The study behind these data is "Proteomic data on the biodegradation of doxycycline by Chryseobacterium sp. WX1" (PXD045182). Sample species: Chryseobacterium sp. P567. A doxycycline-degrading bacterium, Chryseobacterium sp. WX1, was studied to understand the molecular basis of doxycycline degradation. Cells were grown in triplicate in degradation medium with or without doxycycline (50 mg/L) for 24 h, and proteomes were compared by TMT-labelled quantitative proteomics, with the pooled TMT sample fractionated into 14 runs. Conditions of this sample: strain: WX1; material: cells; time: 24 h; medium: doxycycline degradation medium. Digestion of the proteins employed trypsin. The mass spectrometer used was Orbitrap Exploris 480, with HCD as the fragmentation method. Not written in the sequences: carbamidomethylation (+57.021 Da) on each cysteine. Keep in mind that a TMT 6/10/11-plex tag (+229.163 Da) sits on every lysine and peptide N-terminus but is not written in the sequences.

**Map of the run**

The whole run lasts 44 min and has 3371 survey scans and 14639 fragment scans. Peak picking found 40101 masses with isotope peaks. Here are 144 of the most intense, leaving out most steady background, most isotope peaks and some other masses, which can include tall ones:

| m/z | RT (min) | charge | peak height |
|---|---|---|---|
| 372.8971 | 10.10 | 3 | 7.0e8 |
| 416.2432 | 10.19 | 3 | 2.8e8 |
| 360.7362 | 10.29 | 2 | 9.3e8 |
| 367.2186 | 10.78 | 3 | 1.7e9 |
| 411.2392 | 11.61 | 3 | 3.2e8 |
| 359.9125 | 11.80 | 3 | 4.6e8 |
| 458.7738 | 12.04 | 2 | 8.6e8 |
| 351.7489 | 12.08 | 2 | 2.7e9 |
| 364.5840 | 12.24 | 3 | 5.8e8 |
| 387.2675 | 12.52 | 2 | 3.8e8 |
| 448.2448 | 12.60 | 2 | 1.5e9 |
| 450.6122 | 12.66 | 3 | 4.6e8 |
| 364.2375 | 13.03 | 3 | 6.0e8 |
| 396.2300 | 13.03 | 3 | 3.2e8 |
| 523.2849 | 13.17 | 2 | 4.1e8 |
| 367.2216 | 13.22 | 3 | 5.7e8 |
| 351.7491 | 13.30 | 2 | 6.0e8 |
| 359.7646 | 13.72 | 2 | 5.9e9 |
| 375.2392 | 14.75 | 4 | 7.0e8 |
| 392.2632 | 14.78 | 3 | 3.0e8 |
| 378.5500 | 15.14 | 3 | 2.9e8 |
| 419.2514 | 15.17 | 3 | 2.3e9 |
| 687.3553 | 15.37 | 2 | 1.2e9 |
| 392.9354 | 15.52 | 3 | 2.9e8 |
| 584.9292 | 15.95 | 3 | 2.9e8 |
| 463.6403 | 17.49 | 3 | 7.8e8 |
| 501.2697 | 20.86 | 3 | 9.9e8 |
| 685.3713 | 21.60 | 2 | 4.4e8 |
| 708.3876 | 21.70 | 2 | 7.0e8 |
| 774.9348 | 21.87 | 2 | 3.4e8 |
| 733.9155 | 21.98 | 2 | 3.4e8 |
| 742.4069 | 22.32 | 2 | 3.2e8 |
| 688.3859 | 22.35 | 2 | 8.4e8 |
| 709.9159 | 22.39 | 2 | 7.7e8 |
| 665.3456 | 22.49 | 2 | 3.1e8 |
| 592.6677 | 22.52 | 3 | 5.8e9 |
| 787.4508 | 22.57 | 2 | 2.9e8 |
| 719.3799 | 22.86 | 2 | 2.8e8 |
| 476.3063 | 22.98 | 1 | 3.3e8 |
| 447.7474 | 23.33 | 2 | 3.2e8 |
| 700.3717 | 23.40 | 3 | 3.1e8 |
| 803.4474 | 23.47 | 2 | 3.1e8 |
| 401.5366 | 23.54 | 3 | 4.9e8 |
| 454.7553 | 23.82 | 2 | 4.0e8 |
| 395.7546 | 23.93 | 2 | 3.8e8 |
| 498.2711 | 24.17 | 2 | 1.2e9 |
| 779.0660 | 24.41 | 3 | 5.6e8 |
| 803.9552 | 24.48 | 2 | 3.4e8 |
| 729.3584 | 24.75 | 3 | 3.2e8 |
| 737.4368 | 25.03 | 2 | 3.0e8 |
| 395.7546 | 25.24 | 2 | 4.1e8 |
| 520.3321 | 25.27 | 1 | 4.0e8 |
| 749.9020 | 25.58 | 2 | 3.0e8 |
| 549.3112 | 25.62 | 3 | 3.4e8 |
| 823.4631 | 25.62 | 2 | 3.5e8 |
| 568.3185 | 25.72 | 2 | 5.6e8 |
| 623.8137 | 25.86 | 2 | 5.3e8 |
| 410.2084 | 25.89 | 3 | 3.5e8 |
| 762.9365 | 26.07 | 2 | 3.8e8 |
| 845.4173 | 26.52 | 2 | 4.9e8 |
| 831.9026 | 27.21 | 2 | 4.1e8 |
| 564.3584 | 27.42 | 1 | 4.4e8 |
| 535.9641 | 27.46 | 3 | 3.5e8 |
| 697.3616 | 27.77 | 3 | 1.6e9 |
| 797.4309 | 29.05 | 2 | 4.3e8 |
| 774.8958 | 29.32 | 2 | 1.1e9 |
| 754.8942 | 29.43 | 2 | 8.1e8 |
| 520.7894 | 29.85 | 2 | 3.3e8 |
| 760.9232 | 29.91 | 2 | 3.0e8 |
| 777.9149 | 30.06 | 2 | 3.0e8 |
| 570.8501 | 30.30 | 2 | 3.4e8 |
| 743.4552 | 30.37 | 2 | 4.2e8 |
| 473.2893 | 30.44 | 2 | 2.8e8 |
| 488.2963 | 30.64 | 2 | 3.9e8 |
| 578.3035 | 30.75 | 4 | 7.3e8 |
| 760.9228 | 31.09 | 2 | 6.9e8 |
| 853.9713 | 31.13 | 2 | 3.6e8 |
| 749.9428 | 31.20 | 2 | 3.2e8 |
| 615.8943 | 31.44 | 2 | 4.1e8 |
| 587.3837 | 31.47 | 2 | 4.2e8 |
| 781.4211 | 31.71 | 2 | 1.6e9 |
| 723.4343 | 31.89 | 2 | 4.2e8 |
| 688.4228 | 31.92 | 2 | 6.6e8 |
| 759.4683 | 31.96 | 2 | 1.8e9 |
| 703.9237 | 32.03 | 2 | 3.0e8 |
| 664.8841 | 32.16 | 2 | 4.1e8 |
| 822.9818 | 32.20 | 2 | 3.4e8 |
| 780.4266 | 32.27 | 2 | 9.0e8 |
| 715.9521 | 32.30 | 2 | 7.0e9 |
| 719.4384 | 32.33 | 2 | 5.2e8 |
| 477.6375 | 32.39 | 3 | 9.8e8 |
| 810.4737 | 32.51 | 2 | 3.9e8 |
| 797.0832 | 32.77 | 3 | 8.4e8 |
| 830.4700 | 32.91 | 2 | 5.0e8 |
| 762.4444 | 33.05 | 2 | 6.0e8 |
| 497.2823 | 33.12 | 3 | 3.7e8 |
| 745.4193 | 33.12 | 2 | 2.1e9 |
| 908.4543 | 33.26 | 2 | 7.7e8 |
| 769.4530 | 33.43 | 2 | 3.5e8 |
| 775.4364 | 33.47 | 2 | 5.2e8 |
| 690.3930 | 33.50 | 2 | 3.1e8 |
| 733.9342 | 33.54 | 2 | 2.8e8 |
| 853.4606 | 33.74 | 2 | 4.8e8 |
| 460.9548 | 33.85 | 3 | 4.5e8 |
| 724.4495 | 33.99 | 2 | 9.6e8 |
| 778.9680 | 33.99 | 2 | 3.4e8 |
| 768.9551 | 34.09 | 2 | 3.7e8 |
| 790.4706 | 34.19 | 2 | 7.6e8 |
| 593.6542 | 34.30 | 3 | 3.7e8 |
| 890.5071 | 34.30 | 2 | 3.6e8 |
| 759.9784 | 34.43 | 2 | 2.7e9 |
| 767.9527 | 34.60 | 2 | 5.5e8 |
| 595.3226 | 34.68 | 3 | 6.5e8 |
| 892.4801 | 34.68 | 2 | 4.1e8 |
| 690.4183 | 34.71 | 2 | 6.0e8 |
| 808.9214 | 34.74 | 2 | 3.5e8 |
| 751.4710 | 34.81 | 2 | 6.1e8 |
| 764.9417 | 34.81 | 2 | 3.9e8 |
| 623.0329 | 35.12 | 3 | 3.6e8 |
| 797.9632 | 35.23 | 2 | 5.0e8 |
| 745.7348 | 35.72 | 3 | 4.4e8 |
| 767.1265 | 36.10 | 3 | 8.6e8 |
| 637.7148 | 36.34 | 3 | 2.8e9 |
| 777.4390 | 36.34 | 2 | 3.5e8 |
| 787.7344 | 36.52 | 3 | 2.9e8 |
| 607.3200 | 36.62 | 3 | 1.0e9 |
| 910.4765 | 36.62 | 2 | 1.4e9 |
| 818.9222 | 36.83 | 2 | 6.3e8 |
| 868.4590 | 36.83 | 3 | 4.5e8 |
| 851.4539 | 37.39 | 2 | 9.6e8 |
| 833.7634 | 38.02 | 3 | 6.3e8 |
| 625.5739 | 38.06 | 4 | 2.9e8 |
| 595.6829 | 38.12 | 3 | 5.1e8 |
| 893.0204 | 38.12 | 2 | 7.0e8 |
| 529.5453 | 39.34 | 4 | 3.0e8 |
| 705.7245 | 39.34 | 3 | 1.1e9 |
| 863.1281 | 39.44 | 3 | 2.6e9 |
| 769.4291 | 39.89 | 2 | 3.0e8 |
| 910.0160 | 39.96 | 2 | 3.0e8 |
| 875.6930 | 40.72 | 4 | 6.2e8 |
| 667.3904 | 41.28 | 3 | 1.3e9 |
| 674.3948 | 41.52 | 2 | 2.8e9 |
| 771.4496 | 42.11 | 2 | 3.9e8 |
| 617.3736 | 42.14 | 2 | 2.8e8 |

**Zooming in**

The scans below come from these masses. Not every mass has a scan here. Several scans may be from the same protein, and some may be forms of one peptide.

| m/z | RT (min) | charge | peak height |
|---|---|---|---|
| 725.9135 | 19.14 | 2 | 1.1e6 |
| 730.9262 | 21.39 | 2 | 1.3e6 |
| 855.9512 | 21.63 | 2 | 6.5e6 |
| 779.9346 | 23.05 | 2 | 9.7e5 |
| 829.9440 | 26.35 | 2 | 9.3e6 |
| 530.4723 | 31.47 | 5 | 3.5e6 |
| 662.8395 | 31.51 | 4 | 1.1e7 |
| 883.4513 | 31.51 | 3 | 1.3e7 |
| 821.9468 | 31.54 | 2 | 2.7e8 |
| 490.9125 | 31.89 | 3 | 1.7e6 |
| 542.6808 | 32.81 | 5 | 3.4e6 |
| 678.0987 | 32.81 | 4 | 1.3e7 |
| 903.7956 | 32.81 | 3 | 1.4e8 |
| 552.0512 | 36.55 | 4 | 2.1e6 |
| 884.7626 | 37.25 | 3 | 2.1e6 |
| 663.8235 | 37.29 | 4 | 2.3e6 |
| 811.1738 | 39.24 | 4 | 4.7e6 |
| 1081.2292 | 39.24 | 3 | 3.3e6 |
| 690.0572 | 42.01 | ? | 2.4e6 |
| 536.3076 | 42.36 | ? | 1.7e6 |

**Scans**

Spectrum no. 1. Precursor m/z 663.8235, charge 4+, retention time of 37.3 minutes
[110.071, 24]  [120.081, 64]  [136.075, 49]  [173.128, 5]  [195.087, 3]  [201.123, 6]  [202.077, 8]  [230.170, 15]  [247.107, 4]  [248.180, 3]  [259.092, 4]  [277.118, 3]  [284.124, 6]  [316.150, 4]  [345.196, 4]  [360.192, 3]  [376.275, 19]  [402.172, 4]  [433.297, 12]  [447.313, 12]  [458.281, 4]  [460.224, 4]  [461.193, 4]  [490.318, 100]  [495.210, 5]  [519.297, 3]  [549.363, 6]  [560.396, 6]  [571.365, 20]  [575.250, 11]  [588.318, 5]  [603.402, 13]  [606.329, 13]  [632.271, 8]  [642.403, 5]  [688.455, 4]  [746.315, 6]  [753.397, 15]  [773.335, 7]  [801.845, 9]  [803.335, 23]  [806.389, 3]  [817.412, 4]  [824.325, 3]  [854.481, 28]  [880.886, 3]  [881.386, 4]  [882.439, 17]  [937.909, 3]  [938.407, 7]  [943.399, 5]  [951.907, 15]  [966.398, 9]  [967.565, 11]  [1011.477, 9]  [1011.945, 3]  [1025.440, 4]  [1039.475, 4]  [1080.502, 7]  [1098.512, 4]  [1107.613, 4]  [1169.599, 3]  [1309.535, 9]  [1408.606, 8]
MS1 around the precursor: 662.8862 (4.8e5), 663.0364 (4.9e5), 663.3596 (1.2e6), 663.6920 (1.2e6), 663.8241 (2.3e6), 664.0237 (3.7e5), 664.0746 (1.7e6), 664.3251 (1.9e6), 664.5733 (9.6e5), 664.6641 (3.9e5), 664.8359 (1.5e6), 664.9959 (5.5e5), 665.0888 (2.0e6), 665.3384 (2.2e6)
Best candidate: DDDGNGYIDDVHGWNFIGGK 90% / DDDGNGYVDDIHGWNFIGGK 5%
More than one peptide fits the precursor and some of the fragments.
Protein: Peptidase S8 (EU348_16830, A0A411DQV9, Chryseobacterium indologenes)
Matched peaks (best match): H immonium (110.071), F immonium (120.081), Y immonium (136.075), internal HG (195.087), intact tag (230.170), b1 (345.196), y1 (376.275), y2 (433.297), b2 (460.224), y3 (490.318), internal HGWN (495.210), b3 (575.250), y4 (603.402), b4 (632.271), b5 (746.315), b12++ (773.335), b13++ (801.845), b6 (803.335), a7 (938.407), b15-NH3++ (943.399), b15++ (951.907), b7 (966.398), b16++ (1025.440), y8 (1107.613), b10 (1309.535), b11 (1408.606)

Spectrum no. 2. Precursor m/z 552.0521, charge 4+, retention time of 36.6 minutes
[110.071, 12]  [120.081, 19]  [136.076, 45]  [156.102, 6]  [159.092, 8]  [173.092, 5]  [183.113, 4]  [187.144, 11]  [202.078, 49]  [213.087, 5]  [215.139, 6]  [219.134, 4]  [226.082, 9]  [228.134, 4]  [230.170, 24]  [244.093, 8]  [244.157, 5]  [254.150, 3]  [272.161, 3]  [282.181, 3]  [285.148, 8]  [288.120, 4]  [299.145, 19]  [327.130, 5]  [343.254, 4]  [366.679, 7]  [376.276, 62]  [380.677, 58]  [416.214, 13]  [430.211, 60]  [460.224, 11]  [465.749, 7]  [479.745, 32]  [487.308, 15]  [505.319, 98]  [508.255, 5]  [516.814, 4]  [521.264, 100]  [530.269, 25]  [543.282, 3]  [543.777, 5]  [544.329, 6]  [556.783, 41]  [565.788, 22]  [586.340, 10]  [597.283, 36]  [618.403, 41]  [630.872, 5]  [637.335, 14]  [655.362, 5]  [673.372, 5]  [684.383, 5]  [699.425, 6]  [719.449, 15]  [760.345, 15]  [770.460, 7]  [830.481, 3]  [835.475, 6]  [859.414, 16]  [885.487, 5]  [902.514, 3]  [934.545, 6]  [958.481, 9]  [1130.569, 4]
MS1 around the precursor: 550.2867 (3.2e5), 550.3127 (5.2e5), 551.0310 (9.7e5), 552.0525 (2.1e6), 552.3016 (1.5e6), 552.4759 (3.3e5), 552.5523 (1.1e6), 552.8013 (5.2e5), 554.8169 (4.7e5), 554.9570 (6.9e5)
Best candidate: DN[Deamidated]HYVVTAINETLEK 98%
Protein: Riboflavin synthase (EU348_01790, A0A411DHX6, Chryseobacterium indologenes)
Matched peaks: H immonium (110.071), Y immonium (136.076), internal TA (173.092), internal TL-CO (187.144), internal TL (215.139), internal NE-H2O (226.082), internal IN (228.134), intact tag (230.170), internal NE (244.093), y2-H2O++ (244.157), internal VTA-H2O (254.150), internal VTA (272.161), b3++ (299.145), y1 (376.276), b4++ (380.677), b5++ (430.211), b2 (460.224), b6++ (479.745), y2-H2O (487.308), y2 (505.319), b7-H2O++ (521.264), b7++ (530.269), b8-H2O++ (556.783), b8++ (565.788), b3 (597.283), y3 (618.403), y4 (719.449), b4 (760.345), y5-H2O (830.481), b5 (859.414), b6 (958.481), b8 (1130.569)

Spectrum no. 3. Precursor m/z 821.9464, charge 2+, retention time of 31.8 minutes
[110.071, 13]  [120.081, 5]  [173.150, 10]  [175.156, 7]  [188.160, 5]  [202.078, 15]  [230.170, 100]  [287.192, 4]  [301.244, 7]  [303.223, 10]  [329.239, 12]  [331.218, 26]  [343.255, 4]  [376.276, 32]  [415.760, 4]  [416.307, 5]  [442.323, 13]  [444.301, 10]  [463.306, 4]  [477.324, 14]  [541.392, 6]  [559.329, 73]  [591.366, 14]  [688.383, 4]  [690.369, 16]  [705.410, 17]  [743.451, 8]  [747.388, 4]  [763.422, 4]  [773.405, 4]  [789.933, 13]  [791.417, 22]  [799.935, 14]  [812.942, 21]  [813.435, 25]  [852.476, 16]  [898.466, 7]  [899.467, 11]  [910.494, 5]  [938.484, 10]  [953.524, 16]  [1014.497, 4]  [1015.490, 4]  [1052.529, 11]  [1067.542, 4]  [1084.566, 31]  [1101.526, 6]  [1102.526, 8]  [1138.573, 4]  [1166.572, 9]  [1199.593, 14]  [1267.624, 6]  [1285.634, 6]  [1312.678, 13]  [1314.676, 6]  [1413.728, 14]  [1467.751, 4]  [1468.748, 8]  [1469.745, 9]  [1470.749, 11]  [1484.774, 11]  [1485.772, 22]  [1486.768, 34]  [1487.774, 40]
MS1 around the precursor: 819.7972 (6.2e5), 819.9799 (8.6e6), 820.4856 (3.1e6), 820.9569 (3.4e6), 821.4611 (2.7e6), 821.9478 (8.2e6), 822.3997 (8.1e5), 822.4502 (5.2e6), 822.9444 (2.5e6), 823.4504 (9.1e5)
Best candidate: TLDMTFNNTK 99%
Protein: C-type lysozyme inhibitor domain-containing protein (EG352_10270, A0AAD1DWC0, Chryseobacterium indologenes)
Matched peaks: F immonium (120.081), intact tag (230.170), a1 (303.223), b1 (331.218), y1 (376.276), a2 (416.307), b2 (444.301), y2 (477.324), b3 (559.329), y3 (591.366), y4-NH3 (688.383), b4 (690.369), y4 (705.410), a5 (763.422), b5-H2O (773.405), b5 (791.417), precursor-H2O++ (812.942), precursor-NH3++ (813.435), y5 (852.476), a6 (910.494), b6 (938.484), y6 (953.524), b7 (1052.529), y7-NH3 (1067.542), y7 (1084.566), a8 (1138.573), b8 (1166.572), y8 (1199.593), b9 (1267.624), y9 (1312.678)

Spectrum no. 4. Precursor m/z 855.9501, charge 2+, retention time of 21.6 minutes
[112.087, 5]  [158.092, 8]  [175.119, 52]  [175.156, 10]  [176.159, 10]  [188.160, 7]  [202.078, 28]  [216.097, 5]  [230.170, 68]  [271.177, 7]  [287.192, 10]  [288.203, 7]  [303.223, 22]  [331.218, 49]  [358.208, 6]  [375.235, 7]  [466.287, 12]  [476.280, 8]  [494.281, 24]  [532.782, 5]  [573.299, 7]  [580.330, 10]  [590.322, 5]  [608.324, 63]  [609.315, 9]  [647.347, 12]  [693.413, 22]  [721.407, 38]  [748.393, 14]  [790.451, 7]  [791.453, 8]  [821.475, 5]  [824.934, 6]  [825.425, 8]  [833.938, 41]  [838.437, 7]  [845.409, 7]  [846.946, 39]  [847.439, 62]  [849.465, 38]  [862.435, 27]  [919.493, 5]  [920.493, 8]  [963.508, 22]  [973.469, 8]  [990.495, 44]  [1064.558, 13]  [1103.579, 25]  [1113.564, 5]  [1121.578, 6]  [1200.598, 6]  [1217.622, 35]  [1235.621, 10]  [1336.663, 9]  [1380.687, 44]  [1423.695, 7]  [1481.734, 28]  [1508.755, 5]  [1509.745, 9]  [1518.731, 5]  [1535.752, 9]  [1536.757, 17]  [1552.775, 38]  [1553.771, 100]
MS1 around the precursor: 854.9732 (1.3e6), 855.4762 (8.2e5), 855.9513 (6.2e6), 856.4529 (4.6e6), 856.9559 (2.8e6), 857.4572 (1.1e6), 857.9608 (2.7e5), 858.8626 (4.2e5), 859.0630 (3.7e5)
Best candidate: TYNIQNTGNTSLR 99%
Protein: TonB-dependent receptor (EU348_15455, A0A411DQA8, Chryseobacterium indologenes)
Matched peaks: R-NH3 immonium (112.087), y1-NH3 (158.092), y1 (175.119), internal NT (216.097), intact tag (230.170), y2-NH3 (271.177), y2 (288.203), a1 (303.223), b1 (331.218), y3-NH3 (358.208), y3 (375.235), a2 (466.287), y4 (476.280), b2 (494.281), y5-NH3 (573.299), a3 (580.330), y5 (590.322), b3 (608.324), y11++ (609.315), y6 (647.347), a4 (693.413), b4 (721.407), y7 (748.393), a5 (821.475), y8-NH3 (845.409), precursor-H2O++ (846.946), precursor-NH3++ (847.439), b5 (849.465), y8 (862.435), b6 (963.508), y9-NH3 (973.469), y9 (990.495), b7 (1064.558), y10 (1103.579), b8 (1121.578), y11-NH3 (1200.598), y11 (1217.622), b9 (1235.621), b10 (1336.663), y12 (1380.687), b11 (1423.695)

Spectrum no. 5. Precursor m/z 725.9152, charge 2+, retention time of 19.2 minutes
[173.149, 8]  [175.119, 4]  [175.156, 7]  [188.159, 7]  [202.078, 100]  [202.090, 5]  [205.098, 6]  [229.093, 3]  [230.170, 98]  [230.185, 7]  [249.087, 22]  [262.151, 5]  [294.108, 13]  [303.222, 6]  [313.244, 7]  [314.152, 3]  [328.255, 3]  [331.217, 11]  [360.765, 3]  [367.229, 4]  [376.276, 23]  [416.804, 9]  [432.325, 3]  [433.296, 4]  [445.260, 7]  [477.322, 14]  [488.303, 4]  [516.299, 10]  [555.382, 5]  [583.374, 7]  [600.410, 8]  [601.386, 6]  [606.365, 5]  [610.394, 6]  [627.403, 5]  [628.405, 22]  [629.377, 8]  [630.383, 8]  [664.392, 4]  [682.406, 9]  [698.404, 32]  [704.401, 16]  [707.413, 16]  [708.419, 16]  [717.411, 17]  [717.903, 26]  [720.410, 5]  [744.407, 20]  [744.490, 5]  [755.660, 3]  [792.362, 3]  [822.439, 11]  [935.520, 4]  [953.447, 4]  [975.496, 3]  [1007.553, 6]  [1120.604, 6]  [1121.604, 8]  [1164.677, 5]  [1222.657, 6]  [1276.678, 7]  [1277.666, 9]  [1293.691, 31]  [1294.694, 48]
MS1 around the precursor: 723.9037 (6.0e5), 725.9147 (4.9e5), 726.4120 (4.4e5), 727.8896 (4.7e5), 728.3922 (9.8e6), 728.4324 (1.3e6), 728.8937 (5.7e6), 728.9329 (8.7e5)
Best candidate: TNAIDTETK 90%
Protein: TonB-dependent receptor (EU348_15455, A0A411DQA8, Chryseobacterium indologenes)
Matched peaks: intact tag (230.170), a1 (303.222), b1 (331.217), y1 (376.276), b2 (445.260), y2 (477.322), a3 (488.303), b3 (516.299), a4 (601.386), y3 (606.365), b4 (629.377), y4 (707.413), b5 (744.407), y5 (822.439), y6 (935.520), y8 (1120.604), y8 isotope (1121.604)

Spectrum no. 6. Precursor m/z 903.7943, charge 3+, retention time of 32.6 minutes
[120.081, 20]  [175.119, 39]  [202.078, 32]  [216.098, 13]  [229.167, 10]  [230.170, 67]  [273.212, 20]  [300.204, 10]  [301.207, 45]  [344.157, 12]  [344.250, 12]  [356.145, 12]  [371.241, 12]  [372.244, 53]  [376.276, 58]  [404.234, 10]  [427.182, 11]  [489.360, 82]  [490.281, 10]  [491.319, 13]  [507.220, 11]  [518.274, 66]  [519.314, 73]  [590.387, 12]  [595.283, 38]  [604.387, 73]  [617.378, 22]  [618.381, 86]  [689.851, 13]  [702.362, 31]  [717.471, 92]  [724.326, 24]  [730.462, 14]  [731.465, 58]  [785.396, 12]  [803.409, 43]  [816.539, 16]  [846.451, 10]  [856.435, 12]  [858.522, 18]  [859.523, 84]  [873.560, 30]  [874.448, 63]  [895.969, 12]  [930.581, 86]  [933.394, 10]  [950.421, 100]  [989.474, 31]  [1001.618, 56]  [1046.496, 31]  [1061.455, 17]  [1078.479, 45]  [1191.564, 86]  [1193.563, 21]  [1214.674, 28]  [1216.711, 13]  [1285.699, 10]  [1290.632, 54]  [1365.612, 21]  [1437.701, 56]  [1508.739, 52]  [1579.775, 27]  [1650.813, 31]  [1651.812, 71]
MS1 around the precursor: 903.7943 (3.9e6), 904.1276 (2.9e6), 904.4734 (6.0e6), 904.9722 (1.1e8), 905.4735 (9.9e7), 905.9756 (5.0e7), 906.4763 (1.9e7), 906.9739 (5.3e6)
Best candidate: SSNPSTADGFGDQSQAGGVIDLK 99%
Protein: Peptidase S8 (EU348_16830, A0A411DQV9, Chryseobacterium indologenes)
Matched peaks: F immonium (120.081), intact tag (230.170), internal QSQ (344.157), y1 (376.276), b2 (404.234), y2 (489.360), a3 (490.281), b3 (518.274), y3 (604.387), b5 (702.362), y4 (717.471), b6-H2O (785.396), b6 (803.409), y5 (816.539), a7 (846.451), b7-H2O (856.435), y6 (873.560), b7 (874.448), y7 (930.581), b8 (989.474), y8 (1001.618), b9 (1046.496), b10 (1193.563), y10 (1216.711), b12 (1365.612)

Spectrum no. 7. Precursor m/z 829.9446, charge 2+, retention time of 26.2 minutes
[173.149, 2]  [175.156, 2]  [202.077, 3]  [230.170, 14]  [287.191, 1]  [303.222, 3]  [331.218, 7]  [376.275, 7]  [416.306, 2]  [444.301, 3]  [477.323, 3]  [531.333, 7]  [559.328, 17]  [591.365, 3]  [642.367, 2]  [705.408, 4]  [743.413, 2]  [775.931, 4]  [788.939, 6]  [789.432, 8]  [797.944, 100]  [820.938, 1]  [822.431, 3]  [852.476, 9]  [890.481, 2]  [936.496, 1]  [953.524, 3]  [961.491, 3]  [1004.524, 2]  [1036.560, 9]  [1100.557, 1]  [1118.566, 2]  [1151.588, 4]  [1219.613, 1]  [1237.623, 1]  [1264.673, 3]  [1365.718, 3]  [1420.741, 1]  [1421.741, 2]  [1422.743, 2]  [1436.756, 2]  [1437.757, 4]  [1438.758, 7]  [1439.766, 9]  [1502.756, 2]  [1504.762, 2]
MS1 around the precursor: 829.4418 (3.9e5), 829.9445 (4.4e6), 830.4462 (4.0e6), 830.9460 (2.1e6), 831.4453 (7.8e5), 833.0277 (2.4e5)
Relative to scan 3, this peptide measures about 16.00 Da heavier. The peaks in common include that scan's b2, b3, y1, y2, y3, y4, y5 and y6. Shifted by that mass: that scan's y7 to 1100.557.
Best candidate: TLDM[Oxidation]TFNNTK 99%
Protein: C-type lysozyme inhibitor domain-containing protein (EG352_10270, A0AAD1DWC0, Chryseobacterium indologenes)
Matched peaks: intact tag (230.170), a1 (303.222), b1 (331.218), y1 (376.275), a2 (416.306), b2 (444.301), y2 (477.323), a3 (531.333), b3 (559.328), y3 (591.365), b4-CH4SO (642.367), y4 (705.408), b5-CH4SO (743.413), precursor-CH4SO++ (797.944), precursor-H2O++ (820.938), y5 (852.476), b6-CH4SO (890.481), y6-NH3 (936.496), y6 (953.524), b7-CH4SO (1004.524), y7-CH4SO (1036.560), y7 (1100.557), b8-CH4SO (1118.566), y8-CH4SO (1151.588), b9-CH4SO (1219.613), y9-CH4SO (1264.673)

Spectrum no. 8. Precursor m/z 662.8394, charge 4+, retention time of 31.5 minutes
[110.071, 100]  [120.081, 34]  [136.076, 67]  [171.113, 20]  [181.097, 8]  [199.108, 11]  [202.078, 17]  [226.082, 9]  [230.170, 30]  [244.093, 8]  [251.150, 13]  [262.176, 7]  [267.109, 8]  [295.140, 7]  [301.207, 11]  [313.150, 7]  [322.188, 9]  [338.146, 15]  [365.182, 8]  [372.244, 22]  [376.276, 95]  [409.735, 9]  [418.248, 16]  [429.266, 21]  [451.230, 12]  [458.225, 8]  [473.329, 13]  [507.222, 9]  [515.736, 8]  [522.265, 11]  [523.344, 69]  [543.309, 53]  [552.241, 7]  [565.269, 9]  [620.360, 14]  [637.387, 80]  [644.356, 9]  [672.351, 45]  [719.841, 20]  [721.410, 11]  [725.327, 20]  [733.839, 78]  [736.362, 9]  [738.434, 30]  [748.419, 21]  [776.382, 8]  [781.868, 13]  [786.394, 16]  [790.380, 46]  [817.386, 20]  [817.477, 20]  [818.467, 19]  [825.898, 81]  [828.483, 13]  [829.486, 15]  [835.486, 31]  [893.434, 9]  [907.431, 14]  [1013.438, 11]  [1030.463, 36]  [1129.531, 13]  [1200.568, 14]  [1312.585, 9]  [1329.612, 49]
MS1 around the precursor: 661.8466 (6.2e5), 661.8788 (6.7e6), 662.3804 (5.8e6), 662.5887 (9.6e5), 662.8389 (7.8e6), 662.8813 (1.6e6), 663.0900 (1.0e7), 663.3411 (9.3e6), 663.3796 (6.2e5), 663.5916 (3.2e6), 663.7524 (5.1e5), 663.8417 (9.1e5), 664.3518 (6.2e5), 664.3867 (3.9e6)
Best candidate: AAGNENEDVAEHLAYPTNFK 99%
Protein: Peptidase S8 (EU348_16830, A0A411DQV9, Chryseobacterium indologenes)
Matched peaks: H immonium (110.071), F immonium (120.081), Y immonium (136.076), internal VA (171.113), internal PT-H2O (181.097), internal PT (199.108), internal NE-H2O (226.082), intact tag (230.170), internal NE (244.093), internal HL (251.150), y2++ (262.176), internal EH (267.109), internal PTN-H2O (295.140), b1 (301.207), internal PTN (313.150), internal HLA (322.188), internal AEH (338.146), b2 (372.244), y1 (376.276), y5-NH3++ (409.735), y5++ (418.248), b3 (429.266), internal AEHL (451.230), y2 (523.344), b4 (543.309), y3-NH3 (620.360), y3 (637.387), a5 (644.356), b5 (672.351), y4-NH3 (721.410), b12-NH3++ (725.327), b12++ (733.839), y4 (738.434), b13-NH3++ (781.868), b6 (786.394), b13++ (790.380), b14-NH3++ (817.386), y5-H2O (817.477), y5-NH3 (818.467), b14++ (825.898), y5 (835.486), b15++ (907.431), b8-NH3 (1013.438), b8 (1030.463), b9 (1129.531), b10 (1200.568), b11-NH3 (1312.585), b11 (1329.612)

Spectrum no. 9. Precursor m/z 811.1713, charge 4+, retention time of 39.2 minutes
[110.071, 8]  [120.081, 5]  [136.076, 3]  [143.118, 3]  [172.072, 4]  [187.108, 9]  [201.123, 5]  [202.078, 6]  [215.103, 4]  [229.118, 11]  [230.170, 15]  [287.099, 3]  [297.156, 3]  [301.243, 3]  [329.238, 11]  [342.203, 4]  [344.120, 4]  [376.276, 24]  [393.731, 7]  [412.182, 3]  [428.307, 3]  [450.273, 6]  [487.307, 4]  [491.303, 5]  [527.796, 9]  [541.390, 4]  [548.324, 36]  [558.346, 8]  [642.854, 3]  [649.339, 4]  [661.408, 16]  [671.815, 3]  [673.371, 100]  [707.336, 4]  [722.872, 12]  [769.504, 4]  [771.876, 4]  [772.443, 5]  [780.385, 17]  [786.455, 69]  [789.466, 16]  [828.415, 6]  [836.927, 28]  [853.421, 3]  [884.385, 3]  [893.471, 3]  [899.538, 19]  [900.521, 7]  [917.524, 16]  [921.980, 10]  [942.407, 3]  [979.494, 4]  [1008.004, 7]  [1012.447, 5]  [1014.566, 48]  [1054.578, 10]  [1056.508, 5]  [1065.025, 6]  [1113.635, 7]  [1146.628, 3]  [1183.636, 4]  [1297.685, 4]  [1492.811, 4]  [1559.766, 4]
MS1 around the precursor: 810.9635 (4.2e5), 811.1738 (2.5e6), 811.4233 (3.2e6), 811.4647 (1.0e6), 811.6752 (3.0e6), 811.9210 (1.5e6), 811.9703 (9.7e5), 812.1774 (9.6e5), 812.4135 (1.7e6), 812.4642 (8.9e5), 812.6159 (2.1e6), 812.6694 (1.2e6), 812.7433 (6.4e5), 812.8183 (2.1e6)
Best candidate: VTGADIIDVNGDGIIDFNEHQQIGDK 99%
Protein: TonB-dependent receptor (EU348_15455, A0A411DQA8, Chryseobacterium indologenes)
Matched peaks: H immonium (110.071), F immonium (120.081), internal NG (172.072), internal DV-CO (187.108), internal DI-CO (201.123), internal DV (215.103), internal DI (229.118), intact tag (230.170), internal NGD (287.099), a1 (301.243), b1 (329.238), internal DII (342.203), internal NGDG (344.120), y1 (376.276), b3 (487.307), y2 (491.303), y7++ (527.796), y3 (548.324), b4 (558.346), y9++ (649.339), y4 (661.408), b5 (673.371), y10++ (722.872), y11-NH3++ (771.876), y5-NH3 (772.443), y11++ (780.385), b6 (786.455), y5 (789.466), y12-NH3++ (828.415), y12++ (836.927), y13++ (893.471), b7 (899.538), y6 (917.524), y14++ (921.980), y15++ (979.494), y16++ (1008.004), b8 (1014.566), y7 (1054.578), y17-NH3++ (1056.508), y17++ (1065.025), b9 (1113.635), y8 (1183.636), y11 (1559.766)

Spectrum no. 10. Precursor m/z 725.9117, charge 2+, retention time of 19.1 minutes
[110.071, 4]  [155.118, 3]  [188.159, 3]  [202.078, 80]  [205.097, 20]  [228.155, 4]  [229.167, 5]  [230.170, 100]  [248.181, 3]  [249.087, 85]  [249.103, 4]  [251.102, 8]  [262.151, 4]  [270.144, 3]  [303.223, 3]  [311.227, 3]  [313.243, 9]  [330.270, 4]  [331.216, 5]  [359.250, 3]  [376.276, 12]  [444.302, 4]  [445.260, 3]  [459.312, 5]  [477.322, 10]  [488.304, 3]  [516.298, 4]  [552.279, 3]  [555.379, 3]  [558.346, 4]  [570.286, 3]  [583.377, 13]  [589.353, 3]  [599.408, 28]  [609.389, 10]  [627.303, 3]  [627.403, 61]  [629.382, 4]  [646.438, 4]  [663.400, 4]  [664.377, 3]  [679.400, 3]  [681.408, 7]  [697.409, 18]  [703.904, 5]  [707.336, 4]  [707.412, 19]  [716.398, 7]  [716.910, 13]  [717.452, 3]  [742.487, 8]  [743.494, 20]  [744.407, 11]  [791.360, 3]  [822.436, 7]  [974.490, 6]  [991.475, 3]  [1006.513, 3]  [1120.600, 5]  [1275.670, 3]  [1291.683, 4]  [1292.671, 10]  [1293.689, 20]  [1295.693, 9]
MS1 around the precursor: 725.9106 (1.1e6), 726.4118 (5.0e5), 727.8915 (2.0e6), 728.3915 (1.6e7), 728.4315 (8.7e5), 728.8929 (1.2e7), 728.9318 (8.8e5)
The same precursor as scan 5 and at about the same time. The peaks in common include scan 5's b3, b4, b5, y1, y2, y4, y5 and y8.
Best candidate: TNAIDTETK 99%
Protein: TonB-dependent receptor (EU348_15455, A0A411DQA8, Chryseobacterium indologenes)
Matched peaks: intact tag (230.170), a1 (303.223), b1 (331.216), y1-NH3 (359.250), y1 (376.276), b2 (445.260), y2-H2O (459.312), y2 (477.322), a3 (488.304), b3 (516.298), b4 (629.382), y4 (707.412), precursor-H2O++ (716.910), b5 (744.407), y5 (822.436), b7 (974.490), y8 (1120.600)

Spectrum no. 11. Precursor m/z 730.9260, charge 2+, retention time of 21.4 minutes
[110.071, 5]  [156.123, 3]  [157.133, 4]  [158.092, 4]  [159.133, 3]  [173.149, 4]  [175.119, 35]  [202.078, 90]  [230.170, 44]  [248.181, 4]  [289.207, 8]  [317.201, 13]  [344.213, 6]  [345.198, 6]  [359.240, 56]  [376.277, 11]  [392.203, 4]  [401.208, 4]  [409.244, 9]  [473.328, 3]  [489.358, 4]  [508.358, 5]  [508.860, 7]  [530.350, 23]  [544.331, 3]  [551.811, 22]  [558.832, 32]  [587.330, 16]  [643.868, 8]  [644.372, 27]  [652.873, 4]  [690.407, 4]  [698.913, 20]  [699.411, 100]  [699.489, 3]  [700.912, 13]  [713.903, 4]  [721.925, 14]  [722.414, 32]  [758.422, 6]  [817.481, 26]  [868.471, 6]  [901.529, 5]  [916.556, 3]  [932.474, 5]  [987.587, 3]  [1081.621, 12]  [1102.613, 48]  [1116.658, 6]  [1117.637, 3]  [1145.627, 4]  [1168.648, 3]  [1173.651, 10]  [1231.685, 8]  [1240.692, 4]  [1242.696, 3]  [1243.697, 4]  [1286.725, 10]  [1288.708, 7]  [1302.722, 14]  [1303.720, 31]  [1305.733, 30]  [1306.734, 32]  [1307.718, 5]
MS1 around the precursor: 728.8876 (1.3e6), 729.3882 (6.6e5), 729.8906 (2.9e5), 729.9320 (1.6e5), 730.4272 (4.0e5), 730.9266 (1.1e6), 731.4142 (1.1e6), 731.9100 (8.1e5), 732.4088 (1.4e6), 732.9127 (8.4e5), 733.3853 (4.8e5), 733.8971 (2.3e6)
Best candidate: DKDVAN[Deamidated]AIR 99%
Protein: Peptidase S8 (EU348_16830, A0A411DQV9, Chryseobacterium indologenes)
Matched peaks: y1-NH3 (158.092), y1 (175.119), intact tag (230.170), a1 (317.201), b1 (345.198), y3 (359.240), b6++ (551.811), y8++ (558.832), b7++ (587.330), b8++ (643.868), y6 (644.372), precursor-H2O++ (721.925), precursor-NH3++ (722.414), b3 (817.481), b4 (916.556), b5 (987.587), b6 (1102.613), y8 (1116.658), b7 (1173.651), b8 (1286.725)

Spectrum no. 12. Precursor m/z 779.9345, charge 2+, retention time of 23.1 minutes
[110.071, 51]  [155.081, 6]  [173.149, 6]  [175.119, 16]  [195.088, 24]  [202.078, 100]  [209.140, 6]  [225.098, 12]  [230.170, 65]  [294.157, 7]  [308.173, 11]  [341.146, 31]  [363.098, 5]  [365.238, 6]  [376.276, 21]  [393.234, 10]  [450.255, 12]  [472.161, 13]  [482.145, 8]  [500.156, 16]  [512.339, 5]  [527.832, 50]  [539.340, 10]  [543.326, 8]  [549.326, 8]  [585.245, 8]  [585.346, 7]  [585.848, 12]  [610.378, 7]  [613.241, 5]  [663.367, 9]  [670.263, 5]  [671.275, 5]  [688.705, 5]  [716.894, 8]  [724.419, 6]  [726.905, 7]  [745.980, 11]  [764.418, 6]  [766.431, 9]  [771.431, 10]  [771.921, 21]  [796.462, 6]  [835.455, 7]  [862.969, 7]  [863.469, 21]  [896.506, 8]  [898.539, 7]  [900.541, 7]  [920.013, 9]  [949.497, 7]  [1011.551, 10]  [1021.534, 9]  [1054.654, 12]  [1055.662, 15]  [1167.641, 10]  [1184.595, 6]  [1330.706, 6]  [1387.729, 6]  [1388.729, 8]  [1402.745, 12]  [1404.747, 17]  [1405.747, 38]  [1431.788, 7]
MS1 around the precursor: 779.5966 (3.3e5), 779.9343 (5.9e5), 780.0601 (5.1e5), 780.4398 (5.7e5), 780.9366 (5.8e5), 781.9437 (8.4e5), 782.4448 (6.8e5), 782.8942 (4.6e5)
Best candidate: YGVNTANAYK 90%
Protein: Peptidase S8 (EU348_16830, A0A411DQV9, Chryseobacterium indologenes)
Matched peaks: intact tag (230.170), a1 (365.238), y1 (376.276), b1 (393.234), b2 (450.255), y2 (539.340), b3 (549.326), y3 (610.378), b4 (663.367), y4 (724.419), b5 (764.418), precursor-NH3++ (771.431), b6 (835.455), y6 (896.506), b7 (949.497)

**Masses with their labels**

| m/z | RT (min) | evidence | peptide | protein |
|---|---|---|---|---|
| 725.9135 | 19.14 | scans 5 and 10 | TNAIDTETK | TonB-dependent receptor (A0A411DQA8) |
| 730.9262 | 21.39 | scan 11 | DKDVAN[Deamidated]AIR | Peptidase S8 (A0A411DQV9) |
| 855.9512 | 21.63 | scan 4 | TYNIQNTGNTSLR | TonB-dependent receptor (A0A411DQA8) |
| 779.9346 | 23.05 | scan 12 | YGVNTANAYK | Peptidase S8 (A0A411DQV9) |
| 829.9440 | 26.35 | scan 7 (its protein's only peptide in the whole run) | TLDM[Oxidation]TFNNTK | C-type lysozyme inhibitor domain-containing protein (A0AAD1DWC0) (rests on one peptide) |
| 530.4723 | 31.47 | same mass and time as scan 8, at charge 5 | AAGNENEDVAEHLAYPTNFK | Peptidase S8 (A0A411DQV9) |
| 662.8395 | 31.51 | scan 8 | AAGNENEDVAEHLAYPTNFK | Peptidase S8 (A0A411DQV9) |
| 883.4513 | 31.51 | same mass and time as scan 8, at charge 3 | AAGNENEDVAEHLAYPTNFK | Peptidase S8 (A0A411DQV9) |
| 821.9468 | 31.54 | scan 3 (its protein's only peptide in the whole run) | TLDMTFNNTK | C-type lysozyme inhibitor domain-containing protein (A0AAD1DWC0) (rests on one peptide) |
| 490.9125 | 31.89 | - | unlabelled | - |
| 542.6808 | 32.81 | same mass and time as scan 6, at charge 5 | SSNPSTADGFGDQSQAGGVIDLK | Peptidase S8 (A0A411DQV9) |
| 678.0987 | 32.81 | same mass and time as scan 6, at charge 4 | SSNPSTADGFGDQSQAGGVIDLK | Peptidase S8 (A0A411DQV9) |
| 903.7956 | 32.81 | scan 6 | SSNPSTADGFGDQSQAGGVIDLK | Peptidase S8 (A0A411DQV9) |
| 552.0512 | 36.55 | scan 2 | DN[Deamidated]HYVVTAINETLEK | Riboflavin synthase (A0A411DHX6) |
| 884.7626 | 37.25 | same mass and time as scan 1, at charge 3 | DDDGNGYIDDVHGWNFIGGK | Peptidase S8 (A0A411DQV9) |
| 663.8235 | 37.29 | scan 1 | DDDGNGYIDDVHGWNFIGGK | Peptidase S8 (A0A411DQV9) |
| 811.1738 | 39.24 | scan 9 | VTGADIIDVNGDGIIDFNEHQQIGDK | TonB-dependent receptor (A0A411DQA8) |
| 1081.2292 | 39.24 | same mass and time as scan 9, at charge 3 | VTGADIIDVNGDGIIDFNEHQQIGDK | TonB-dependent receptor (A0A411DQA8) |
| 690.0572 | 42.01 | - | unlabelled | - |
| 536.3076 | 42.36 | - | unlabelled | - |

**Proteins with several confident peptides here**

- Scans 1, 6, 8, 11 and 12: 5 peptides of Peptidase S8 (EU348_16830, A0A411DQV9, Chryseobacterium indologenes). These scans cover residues 49-58, 103-122, 344-352, 394-413 and 507-529 of its 560 residues.
- Scans 4, 5, 9 and 10: 3 peptides of TonB-dependent receptor (EU348_15455, A0A411DQA8, Chryseobacterium indologenes). These scans cover residues 451-463, 733-741 and 831-856 of its 922 residues.